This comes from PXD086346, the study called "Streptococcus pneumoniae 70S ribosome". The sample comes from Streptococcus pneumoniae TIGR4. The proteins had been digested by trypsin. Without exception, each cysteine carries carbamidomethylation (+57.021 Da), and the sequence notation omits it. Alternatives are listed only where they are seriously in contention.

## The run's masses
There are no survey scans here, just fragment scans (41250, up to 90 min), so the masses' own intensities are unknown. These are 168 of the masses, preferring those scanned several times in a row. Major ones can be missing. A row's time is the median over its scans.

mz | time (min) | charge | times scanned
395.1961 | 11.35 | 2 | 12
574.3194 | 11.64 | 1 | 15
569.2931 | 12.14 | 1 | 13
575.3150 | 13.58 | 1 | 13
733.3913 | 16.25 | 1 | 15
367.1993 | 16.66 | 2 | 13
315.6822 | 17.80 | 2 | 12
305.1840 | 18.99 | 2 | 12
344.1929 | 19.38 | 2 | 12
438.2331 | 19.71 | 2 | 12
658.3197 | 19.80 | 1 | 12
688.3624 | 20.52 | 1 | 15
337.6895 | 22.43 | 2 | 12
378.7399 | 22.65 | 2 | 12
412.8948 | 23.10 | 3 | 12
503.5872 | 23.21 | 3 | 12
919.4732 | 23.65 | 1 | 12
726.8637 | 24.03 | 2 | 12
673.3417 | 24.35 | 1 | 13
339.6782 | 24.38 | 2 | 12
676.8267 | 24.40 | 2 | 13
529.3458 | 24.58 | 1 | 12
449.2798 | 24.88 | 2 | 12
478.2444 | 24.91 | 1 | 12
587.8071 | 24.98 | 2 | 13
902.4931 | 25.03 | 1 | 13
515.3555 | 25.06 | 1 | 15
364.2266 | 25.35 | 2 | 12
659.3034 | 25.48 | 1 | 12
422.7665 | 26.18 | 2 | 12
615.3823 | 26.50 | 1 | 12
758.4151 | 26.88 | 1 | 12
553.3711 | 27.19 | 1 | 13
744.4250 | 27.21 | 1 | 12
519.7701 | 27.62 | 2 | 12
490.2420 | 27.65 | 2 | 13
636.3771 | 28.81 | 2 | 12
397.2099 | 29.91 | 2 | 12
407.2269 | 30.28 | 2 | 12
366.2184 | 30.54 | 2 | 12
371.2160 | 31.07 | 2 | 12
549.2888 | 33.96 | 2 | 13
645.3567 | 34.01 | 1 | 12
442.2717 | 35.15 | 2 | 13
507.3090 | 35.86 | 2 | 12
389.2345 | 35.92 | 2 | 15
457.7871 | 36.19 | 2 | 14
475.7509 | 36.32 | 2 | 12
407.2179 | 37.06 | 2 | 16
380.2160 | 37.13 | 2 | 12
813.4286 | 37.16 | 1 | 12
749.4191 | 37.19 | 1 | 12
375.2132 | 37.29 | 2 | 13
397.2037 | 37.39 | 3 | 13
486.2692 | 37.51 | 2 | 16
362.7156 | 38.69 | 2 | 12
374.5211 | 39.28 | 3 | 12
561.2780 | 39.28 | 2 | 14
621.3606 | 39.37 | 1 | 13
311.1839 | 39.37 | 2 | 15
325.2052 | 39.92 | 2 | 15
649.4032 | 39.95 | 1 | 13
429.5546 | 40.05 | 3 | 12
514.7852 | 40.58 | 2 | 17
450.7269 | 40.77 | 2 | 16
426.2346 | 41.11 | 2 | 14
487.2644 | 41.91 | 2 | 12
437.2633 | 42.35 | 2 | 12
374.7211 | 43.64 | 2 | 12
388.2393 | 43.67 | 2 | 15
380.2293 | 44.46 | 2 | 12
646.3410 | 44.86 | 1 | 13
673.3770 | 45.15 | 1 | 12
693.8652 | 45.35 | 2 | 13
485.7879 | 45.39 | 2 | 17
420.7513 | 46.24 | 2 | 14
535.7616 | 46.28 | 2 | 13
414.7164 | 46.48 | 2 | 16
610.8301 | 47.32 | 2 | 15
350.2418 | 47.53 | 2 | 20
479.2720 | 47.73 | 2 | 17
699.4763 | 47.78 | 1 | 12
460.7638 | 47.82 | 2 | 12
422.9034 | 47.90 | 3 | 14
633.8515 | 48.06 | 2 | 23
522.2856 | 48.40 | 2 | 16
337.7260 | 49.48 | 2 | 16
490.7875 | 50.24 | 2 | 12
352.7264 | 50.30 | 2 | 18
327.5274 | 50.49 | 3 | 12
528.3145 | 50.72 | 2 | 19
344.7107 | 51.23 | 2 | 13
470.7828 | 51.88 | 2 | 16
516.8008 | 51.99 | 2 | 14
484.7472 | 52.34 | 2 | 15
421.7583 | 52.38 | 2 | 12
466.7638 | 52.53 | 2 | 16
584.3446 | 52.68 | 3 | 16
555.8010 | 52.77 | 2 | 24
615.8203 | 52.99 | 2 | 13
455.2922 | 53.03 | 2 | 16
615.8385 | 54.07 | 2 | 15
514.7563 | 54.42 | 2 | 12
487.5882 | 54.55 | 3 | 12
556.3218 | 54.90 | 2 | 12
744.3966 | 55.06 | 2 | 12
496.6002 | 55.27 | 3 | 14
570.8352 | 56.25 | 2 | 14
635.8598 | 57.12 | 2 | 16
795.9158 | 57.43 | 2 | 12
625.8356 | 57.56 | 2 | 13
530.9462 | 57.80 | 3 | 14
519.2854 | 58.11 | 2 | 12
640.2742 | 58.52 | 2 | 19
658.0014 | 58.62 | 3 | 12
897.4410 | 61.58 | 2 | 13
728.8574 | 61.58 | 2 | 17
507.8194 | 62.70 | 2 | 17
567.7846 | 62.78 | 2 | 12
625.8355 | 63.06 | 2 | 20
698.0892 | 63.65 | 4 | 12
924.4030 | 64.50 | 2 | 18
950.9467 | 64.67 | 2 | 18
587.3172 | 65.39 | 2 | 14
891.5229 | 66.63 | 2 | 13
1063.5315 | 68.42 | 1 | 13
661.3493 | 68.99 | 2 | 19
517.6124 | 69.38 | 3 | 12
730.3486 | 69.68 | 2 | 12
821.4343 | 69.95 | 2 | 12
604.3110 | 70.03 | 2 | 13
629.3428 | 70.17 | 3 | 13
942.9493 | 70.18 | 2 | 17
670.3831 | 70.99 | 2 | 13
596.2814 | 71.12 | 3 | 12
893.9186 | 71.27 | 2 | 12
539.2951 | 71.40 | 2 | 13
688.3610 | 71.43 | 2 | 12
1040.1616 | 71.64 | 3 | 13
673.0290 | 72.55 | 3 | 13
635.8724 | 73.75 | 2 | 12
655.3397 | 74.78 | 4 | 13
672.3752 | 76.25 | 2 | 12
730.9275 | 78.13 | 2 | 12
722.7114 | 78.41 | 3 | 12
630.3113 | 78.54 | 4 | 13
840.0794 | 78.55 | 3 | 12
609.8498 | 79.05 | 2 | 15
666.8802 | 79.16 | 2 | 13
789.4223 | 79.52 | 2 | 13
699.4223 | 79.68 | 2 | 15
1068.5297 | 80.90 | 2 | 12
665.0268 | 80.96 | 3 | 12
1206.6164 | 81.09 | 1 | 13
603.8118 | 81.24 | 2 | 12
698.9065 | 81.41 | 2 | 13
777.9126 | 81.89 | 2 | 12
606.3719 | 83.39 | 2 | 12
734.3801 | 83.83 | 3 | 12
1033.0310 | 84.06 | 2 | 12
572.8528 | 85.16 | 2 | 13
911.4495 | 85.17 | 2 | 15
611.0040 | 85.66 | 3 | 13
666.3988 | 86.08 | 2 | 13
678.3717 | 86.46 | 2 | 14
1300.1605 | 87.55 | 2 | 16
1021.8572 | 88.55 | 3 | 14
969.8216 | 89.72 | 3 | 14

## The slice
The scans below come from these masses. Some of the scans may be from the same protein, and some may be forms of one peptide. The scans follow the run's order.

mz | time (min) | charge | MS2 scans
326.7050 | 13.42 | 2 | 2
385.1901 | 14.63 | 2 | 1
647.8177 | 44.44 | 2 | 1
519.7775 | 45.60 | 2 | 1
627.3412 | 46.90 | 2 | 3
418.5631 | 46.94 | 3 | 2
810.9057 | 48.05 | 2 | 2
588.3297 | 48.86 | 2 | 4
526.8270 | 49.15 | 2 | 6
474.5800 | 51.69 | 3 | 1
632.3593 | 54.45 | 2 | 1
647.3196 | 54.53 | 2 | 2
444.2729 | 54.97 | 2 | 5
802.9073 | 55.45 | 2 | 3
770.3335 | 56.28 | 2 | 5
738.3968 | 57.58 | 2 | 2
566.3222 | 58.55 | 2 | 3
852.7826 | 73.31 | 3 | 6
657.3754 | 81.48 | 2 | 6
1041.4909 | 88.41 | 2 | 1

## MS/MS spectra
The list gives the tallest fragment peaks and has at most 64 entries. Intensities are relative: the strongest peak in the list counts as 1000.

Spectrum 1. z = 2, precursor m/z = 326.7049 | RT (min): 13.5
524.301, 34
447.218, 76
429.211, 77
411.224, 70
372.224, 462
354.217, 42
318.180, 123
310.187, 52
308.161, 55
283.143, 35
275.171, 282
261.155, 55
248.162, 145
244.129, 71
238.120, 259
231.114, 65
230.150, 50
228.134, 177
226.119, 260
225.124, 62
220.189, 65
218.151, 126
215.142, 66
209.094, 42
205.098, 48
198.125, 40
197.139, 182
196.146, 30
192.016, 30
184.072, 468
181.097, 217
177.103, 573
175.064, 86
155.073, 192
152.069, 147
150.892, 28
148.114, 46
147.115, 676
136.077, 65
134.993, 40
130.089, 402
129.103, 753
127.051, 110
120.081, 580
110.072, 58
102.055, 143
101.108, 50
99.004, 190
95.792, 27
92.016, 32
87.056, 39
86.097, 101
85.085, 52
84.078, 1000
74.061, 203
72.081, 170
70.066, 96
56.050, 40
Best hit: no peptide assigned

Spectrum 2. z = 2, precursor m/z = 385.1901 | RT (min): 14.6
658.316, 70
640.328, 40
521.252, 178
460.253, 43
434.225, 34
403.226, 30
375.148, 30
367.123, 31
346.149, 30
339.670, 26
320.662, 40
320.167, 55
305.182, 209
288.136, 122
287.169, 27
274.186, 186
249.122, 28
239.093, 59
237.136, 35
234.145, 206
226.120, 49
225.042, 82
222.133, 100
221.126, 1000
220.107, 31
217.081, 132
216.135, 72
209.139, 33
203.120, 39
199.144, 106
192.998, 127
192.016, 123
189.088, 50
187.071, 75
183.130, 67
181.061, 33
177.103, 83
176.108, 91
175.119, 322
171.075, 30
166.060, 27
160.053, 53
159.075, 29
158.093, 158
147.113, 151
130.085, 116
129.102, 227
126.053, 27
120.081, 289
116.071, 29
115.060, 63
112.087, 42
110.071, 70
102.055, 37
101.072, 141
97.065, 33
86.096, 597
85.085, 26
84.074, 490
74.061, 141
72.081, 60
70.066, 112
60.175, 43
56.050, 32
Best hit: TFSEASK (almost certain)
Protein: Putative ribose-phosphate pyrophosphokinase 2 (prs2, P65241)
Peak labels: a2 221.126 | Imm-F 120.081 | y1-H2O 129.102 | y3 305.182 | y2 234.145 | y5 521.252 | y1 147.113 | a1 74.061 | y1-NH3 130.085 | a2 iso1 222.133 | y2-H2O 216.135 | Imm-E 102.055 | y4 434.225 | int SEAS 375.148 | b2 249.122 | y3-H2O 287.169

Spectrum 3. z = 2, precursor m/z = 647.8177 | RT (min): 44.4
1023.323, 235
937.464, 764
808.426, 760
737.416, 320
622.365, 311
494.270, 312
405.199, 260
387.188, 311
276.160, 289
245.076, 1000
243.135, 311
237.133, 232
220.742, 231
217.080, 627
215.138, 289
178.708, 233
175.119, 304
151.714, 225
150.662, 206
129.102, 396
Best hit: DEIEADKFATR (almost certain)
Protein: Mid-cell-anchored protein Z (mapZ, Q8DR55)
Peak labels: b2 245.076 | y8 937.464 | y7 808.426 | a2 217.080 | y4 494.270 | int EI 243.135 | y5 622.365 | y1 175.119 | int EI-CO 215.138

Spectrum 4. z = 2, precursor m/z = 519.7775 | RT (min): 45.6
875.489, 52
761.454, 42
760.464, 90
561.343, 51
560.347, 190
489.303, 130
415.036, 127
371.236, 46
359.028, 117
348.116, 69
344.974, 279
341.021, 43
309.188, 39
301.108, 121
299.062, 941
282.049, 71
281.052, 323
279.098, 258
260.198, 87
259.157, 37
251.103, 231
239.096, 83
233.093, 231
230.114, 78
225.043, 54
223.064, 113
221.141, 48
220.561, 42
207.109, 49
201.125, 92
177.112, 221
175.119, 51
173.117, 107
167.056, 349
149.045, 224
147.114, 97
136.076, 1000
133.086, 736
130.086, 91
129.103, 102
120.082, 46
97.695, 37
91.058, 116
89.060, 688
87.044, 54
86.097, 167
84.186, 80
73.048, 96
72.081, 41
Best hit: YDSLATQIK (almost certain)
Protein: Mid-cell-anchored protein Z (mapZ, Q8DR55)
Peak labels: Imm-Y 136.076 | b2 279.098 | a2 251.103 | y5 560.347 | Imm-L/I 86.097 | y4 489.303 | y1-H2O 129.103 | y1 147.114 | y1-NH3 130.086 | y7 760.464 | y2 260.198 | b3-H2O 348.116 | y8 875.489 | y3-NH3 371.236

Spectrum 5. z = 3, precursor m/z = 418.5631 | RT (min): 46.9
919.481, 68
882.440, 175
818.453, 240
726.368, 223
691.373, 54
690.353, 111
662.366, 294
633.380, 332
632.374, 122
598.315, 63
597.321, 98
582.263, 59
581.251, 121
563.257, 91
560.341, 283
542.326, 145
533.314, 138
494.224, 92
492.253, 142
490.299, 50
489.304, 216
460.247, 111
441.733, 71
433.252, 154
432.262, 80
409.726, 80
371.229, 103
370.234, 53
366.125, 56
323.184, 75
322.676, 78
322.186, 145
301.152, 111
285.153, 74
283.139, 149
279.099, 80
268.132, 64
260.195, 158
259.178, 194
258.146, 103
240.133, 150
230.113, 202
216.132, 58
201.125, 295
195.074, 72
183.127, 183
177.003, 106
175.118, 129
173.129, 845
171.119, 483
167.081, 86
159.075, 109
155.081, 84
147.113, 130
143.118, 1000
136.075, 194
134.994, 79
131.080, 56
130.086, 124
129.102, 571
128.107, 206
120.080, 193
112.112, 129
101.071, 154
Against scan 4, this peptide measures about 215.13 Da heavier. Shared peaks include that scan's y1, y2, y4 and y5. Moved by the same mass: that scan's b2 to 494.224 (b4 here).
Best hit: SKYDSLATQIK (almost certain)
Protein: Mid-cell-anchored protein Z (mapZ, Q8DR55)
Peak labels: y1-H2O 129.102 | y5 560.341 | y4 489.304 | Imm-Y 136.075 | y2 260.195 | Imm-Q 101.071 | y5-H2O 542.326 | y1 147.113 | y1-NH3 130.086 | b5 581.251 | y3-NH3 371.229 | b4 494.224 | b5-H2O 563.257 | b2 216.132

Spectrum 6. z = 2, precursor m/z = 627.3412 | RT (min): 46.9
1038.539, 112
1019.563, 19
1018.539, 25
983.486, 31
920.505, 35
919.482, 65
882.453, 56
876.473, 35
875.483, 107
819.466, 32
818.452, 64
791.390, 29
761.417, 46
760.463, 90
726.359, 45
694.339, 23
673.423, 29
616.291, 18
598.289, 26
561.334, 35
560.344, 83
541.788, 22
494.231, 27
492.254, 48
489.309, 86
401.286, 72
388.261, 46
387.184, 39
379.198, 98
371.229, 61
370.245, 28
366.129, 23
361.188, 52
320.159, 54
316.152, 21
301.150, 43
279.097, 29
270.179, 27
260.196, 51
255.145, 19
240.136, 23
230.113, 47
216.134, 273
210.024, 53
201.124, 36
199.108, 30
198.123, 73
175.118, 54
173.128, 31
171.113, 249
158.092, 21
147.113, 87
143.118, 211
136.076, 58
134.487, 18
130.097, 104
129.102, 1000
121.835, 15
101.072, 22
Same neutral mass as scan 5, in a different charge state and at about the same time. Shared peaks include scan 5's b2, b4, y1, y2, y4 and y5.
Best hit: SKYDSLATQIK (almost certain)
Protein: Mid-cell-anchored protein Z (mapZ, Q8DR55)
Peak labels: y1-H2O 129.102 | b2 216.134 | y9 1038.539 | y8 875.483 | b3 379.198 | y7 760.463 | y1 147.113 | y4 489.309 | y5 560.344 | b2-H2O 198.123 | y3-NH3 371.229 | Imm-Y 136.076 | b3-H2O 361.188 | y2 260.196 | y3 388.261 | int ATQ 301.150 | int DSLA 387.184 | b2-NH3 199.108 | y6 673.423 | y3-H2O 370.245 | b4 494.231 | b6 694.339 | int YDS 366.129 | Imm-Q 101.072 | int DSL 316.152

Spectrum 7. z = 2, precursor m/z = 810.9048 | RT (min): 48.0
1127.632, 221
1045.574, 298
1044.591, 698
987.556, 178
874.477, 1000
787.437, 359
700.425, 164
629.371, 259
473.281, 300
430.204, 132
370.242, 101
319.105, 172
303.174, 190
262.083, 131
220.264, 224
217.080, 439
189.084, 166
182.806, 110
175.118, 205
Best hit: SEVNM[Oxidation]GLSSAGVAVQR (almost certain)
Protein: Mid-cell-anchored protein Z (mapZ, Q8DR55)
Peak labels: y9 874.477 | y11 1044.591 | b2 217.080 | y8 787.437 | y4 473.281 | y6 629.371 | y1 175.118 | y2 303.174 | y10 987.556 | int NM[Oxidation]G 319.105 | a2 189.084 | int NM[Oxidation] 262.083

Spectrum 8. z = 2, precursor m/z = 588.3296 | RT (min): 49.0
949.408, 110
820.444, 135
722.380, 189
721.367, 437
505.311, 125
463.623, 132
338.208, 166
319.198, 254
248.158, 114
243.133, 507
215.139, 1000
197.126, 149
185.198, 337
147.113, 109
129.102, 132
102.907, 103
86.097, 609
Best hit: EILVTDSVATK (almost certain)
Protein: Putative ribose-phosphate pyrophosphokinase 2 (prs2, P65241)
Peak labels: a2 215.139 | Imm-L/I 86.097 | b2 243.133 | y7 721.367 | y3 319.198 | b3-H2O 338.208 | y8 820.444 | y1-H2O 129.102 | y2 248.158 | y1 147.113

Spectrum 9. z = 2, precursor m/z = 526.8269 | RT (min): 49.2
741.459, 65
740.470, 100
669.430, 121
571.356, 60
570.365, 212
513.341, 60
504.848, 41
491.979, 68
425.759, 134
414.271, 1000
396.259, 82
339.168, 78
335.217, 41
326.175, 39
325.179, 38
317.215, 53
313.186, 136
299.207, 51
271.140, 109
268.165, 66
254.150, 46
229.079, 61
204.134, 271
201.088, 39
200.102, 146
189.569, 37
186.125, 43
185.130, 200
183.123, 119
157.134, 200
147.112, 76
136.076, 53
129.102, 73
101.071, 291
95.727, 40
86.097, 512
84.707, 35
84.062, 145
Best hit: IAQAVGVPLGK (almost certain)
Protein: Putative ribose-phosphate pyrophosphokinase 2 (prs2, P65241)
Peak labels: y4 414.271 | Imm-L/I 86.097 | Imm-Q 101.071 | y2 204.134 | y6 570.365 | a2 157.134 | b2 185.130 | int AQ 200.102 | b3 313.186 | y7 669.430 | int AQA 271.140 | y8 740.470 | y4-H2O 396.259 | y1 147.112 | y1-H2O 129.102 | int PLG 268.165 | y5 513.341 | y3 317.215 | y3-H2O 299.207 | int GVP 254.150 | y2-H2O 186.125 | y7++ 335.217

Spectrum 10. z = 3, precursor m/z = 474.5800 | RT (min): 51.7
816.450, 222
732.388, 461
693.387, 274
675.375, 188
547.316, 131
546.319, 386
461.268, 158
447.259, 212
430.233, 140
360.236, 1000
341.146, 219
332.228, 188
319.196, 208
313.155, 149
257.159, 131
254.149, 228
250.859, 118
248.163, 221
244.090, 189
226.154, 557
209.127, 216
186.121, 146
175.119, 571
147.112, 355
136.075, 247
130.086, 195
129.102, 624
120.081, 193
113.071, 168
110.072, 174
Best hit: NEGYIIGDVEGKK (highly likely)
Protein: Putative ribose-phosphate pyrophosphokinase 2 (prs2, P65241)
Peak labels: y1-H2O 129.102 | y7 732.388 | y1 147.112 | Imm-Y 136.075 | int GYII 447.259 | y1-NH3 130.086 | b2 244.090 | y3 332.228 | y6 675.375 | y4 461.268

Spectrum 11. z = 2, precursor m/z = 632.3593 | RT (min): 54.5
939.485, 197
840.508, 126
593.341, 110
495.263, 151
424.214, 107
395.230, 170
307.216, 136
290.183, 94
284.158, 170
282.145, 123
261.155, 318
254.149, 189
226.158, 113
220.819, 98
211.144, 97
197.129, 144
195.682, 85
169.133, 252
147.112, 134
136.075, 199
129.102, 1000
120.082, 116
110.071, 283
Best hit: KPVSPLFAYNK (almost certain)
Protein: Putative ribose-phosphate pyrophosphokinase 2 (prs2, P65241)
Peak labels: y1-H2O 129.102 | y2 261.155 | int PV-CO 169.133 | Imm-Y 136.075 | y8 939.485 | b4-NH3 395.230 | int PVS 284.158 | y4 495.263 | int PV 197.129 | b3-H2O 307.216 | y1 147.112 | b8 840.508 | Imm-F 120.082 | b2 226.158 | y3 424.214 | int PL 211.144

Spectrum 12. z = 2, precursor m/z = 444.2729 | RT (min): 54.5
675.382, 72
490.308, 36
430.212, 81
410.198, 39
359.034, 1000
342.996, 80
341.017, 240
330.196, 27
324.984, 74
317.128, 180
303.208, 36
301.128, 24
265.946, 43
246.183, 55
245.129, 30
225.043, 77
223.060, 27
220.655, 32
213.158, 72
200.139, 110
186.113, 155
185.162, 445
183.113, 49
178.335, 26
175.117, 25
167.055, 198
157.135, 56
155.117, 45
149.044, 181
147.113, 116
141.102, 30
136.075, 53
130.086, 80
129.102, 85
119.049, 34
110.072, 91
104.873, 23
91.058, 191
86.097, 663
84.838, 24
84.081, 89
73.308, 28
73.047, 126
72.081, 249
Best hit: LVANMLVK (highly likely)
Protein: Putative ribose-phosphate pyrophosphokinase 2 (prs2, P65241)
Peak labels: Imm-L/I 86.097 | a2 185.162 | Imm-V 72.081 | int ANM 317.128 | y1 147.113 | Imm-K-NH3 84.081 | y1-H2O 129.102 | int ANML 430.212 | y1-NH3 130.086 | b2 213.158 | y6 675.382 | y2 246.183 | y4 490.308

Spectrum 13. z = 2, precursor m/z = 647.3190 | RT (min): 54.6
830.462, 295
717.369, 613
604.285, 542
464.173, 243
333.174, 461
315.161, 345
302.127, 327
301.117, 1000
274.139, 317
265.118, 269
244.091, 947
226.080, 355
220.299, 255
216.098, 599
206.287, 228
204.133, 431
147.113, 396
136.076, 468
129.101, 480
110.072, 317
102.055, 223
Against scan 10, this peptide measures about 128.09 Da lighter. The peaks in common include that scan's b2 and y1. Moved by the same mass: scan 10's y3 to 204.133 (y2 here), y4 to 333.174 (y3 here), y7 to 604.285 (y6 here).
Best hit: NEGYIIGDVEGK (almost certain)
Protein: Putative ribose-phosphate pyrophosphokinase 2 (prs2, P65241)
Peak labels: b3 301.117 | b2 244.091 | y7 717.369 | a2 216.098 | y6 604.285 | y1-H2O 129.101 | Imm-Y 136.076 | y3 333.174 | y2 204.133 | y1 147.113 | b2-H2O 226.080 | y3-H2O 315.161 | y8 830.462 | b4 464.173 | Imm-E 102.055

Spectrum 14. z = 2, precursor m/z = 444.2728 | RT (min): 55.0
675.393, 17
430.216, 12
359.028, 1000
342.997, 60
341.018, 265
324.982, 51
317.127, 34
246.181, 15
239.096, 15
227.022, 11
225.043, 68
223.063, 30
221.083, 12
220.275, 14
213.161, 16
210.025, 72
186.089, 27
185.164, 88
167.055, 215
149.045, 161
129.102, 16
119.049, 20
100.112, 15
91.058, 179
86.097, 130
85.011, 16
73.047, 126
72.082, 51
Same precursor as scan 12 and at about the same time. The peaks in common include scan 12's b2, y2 and y6.
Best hit: LVANMLVK (highly likely)
Protein: Putative ribose-phosphate pyrophosphokinase 2 (prs2, P65241)
Peak labels: Imm-L/I 86.097 | a2 185.164 | Imm-V 72.082 | y6 675.393 | y1-H2O 129.102 | b2 213.161 | y2 246.181

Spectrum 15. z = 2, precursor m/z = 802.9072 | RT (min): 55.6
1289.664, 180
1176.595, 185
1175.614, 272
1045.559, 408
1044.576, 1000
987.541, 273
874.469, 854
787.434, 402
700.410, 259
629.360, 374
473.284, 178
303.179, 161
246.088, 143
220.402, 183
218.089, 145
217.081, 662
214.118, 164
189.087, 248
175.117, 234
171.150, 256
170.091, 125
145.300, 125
Relative to scan 7, this peptide measures about 16.00 Da lighter. Shared peaks include scan 7's y1, y2, y4, y6, y8, y9, y10 and y11.
Best hit: SEVNMGLSSAGVAVQR (almost certain)
Protein: Mid-cell-anchored protein Z (mapZ, Q8DR55)
Peak labels: y11 1044.576 | y9 874.469 | b2 217.081 | y8 787.434 | y6 629.360 | y10 987.541 | y12 1175.614 | y7 700.410 | a2 189.087 | y1 175.117 | y13 1289.664 | y4 473.284 | int VN 214.118 | y2 303.179 | int NM 246.088

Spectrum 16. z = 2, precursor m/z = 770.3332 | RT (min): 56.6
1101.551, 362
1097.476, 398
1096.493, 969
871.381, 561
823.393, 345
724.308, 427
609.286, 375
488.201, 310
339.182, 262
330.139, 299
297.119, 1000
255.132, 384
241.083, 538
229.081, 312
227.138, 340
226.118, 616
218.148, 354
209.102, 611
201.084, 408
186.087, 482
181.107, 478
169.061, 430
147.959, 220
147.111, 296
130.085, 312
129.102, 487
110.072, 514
Best hit: EGQEPQFDFDEAK (almost certain)
Protein: a variant or close relative of Mid-cell-anchored protein Z (mapZ, Q8DR55)
Peak labels: b3-H2O 297.119 | y9 1096.493 | y7 871.381 | y1-H2O 129.102 | b2-H2O 169.061 | y6 724.308 | y5 609.286 | y2 218.148 | y1-NH3 130.085 | y1 147.111

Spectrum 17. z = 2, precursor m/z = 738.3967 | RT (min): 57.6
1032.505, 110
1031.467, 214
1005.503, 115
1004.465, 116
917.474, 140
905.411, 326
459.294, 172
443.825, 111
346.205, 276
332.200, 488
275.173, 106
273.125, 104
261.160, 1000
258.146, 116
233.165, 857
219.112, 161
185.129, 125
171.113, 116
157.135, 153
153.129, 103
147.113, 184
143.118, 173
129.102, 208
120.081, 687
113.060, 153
Best hit: LFALNSNQEIAQK (almost certain)
Protein: Putative ribose-phosphate pyrophosphokinase 2 (prs2, P65241)
Peak labels: b2 261.160 | a2 233.165 | Imm-F 120.081 | b3 332.200 | y3 346.205 | y1-H2O 129.102 | y1 147.113 | y4 459.294 | int FA 219.112 | int AL-CO 157.135 | y8 917.474 | int AL 185.129 | y2-NH3 258.146 | y2 275.173

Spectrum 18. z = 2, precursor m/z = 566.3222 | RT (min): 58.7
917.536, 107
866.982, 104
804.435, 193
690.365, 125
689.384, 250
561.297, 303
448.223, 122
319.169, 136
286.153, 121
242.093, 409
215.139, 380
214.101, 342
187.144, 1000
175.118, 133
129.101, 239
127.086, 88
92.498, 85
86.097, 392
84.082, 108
Best hit: TLLDKLEGSR (almost certain)
Protein: Mid-cell-anchored protein Z (mapZ, Q8DR55)
Peak labels: a2 187.144 | Imm-L/I 86.097 | b2 215.139 | y5 561.297 | y6 689.384 | y7 804.435 | y3 319.169 | y1 175.118 | y4 448.223 | Imm-K-NH3 84.082

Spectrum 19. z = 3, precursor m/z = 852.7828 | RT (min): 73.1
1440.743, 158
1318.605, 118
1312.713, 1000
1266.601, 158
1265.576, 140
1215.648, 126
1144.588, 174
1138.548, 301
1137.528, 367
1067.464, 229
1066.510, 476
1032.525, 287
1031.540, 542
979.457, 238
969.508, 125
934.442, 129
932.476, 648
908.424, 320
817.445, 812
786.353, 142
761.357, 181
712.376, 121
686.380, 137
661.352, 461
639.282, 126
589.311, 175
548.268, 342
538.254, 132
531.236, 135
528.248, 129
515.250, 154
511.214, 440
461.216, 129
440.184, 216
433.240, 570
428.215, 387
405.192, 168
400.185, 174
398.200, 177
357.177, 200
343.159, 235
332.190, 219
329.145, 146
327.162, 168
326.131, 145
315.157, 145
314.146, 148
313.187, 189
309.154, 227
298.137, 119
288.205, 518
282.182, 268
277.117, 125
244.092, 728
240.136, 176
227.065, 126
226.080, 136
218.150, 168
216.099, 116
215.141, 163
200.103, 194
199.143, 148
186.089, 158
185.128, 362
Best hit: AIQDVNAQFEKPAIVDGVLDTNAK (almost certain)
Protein: Mid-cell-anchored protein Z (mapZ, Q8DR55)
Peak labels: y13 1312.713 | y8 817.445 | y9 932.476 | y4 433.240 | y10 1031.540 | y6 661.352 | b4 428.215 | b2 185.128 | y5 548.268 | int PAI 282.182 | int QDV 343.159 | y3 332.190 | int IQD 357.177 | b3 313.187 | int DVNA 400.185 | y2 218.150 | int NAQ 314.146 | int DVN 329.145 | y5-NH3 531.236 | int NAQF 461.216 | y12 1215.648
Probably mixed in: LEPTQASAFGDWDLR [z=2] - y2 288.205 | y4 589.311 | y6 761.357 | y7 908.424 | y8 979.457 | y10 1137.528

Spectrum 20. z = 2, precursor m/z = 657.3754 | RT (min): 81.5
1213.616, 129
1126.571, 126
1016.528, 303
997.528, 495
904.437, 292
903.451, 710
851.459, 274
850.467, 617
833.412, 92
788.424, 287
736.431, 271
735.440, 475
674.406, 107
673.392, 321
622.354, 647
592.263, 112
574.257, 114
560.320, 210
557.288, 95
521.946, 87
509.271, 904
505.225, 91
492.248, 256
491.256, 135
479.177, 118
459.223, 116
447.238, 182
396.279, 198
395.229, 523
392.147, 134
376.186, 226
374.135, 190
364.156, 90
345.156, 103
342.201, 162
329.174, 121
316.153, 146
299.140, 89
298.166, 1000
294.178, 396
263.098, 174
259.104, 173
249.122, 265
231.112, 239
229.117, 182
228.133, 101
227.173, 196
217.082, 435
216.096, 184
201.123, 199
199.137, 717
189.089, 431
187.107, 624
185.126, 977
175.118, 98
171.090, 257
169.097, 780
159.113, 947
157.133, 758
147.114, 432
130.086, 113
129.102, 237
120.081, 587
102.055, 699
Best hit: AILIDDILNTGR (almost certain)
Protein: Putative ribose-phosphate pyrophosphokinase 2 (prs2, P65241)
Peak labels: b2 185.126 | a2 157.133 | y8 903.451 | y6 673.392 | y9 1016.528 | y7 788.424 | b7-H2O 736.431 | y5 560.320 | y4 447.238 | y1 175.118

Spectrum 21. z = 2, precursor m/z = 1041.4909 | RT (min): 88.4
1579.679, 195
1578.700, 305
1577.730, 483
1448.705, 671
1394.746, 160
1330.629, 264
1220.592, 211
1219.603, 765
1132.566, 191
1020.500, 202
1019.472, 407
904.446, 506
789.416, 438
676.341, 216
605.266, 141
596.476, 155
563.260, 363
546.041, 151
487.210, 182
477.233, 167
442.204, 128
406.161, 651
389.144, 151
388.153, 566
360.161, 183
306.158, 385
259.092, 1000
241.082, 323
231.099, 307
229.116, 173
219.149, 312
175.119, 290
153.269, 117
Best hit: EEFVETQSLDDLIQEMR (almost certain)
Protein: Mid-cell-anchored protein Z (mapZ, Q8DR55)
Peak labels: b2 259.092 | y10 1219.603 | y12 1448.705 | b3 406.161 | b3-H2O 388.153 | y7 904.446 | y13 1577.730 | y6 789.416 | y8 1019.472 | y2 306.158 | y4 563.260 | b2-H2O 241.082 | a2 231.099 | y1 175.119 | y11-NH3 1330.629 | y5 676.341 | y9 1132.566 | b4-H2O 487.210 | int VE 229.116 | int FVET 477.233

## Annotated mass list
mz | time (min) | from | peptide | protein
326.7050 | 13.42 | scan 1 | unassigned | -
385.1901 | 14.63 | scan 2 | TFSEASK | prs2
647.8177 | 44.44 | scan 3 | DEIEADKFATR | mapZ
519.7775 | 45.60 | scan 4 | YDSLATQIK | mapZ
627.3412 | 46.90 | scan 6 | SKYDSLATQIK | mapZ
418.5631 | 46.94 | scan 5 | SKYDSLATQIK | mapZ
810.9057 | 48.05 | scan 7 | SEVNM[Oxidation]GLSSAGVAVQR | mapZ
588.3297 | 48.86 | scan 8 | EILVTDSVATK | prs2
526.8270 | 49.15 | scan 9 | IAQAVGVPLGK | prs2
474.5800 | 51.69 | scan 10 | NEGYIIGDVEGKK | prs2
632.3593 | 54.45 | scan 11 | KPVSPLFAYNK | prs2
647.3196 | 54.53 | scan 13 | NEGYIIGDVEGK | prs2
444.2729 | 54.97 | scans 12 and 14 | LVANMLVK | prs2
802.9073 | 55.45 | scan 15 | SEVNMGLSSAGVAVQR | mapZ
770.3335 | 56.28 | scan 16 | EGQEPQFDFDEAK | a variant or close relative of mapZ
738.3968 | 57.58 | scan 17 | LFALNSNQEIAQK | prs2
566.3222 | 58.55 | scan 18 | TLLDKLEGSR | mapZ
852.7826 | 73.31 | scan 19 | AIQDVNAQFEKPAIVDGVLDTNAK | mapZ
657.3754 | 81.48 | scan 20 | AILIDDILNTGR | prs2
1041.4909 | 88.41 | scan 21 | EEFVETQSLDDLIQEMR | mapZ

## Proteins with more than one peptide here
- Scans 2, 8, 9, 10, 11, 12, 13, 14, 17 and 20: 9 peptides of Putative ribose-phosphate pyrophosphokinase 2 (prs2, P65241). These scans cover residues 9-32, 114-121, 205-236, 270-280 and 307-317 of its 319 residues.
- Scans 3, 4, 5, 6, 7, 15, 16, 18, 19 and 21: 8 peptides of Mid-cell-anchored protein Z (mapZ, Q8DR55) or of its close relatives.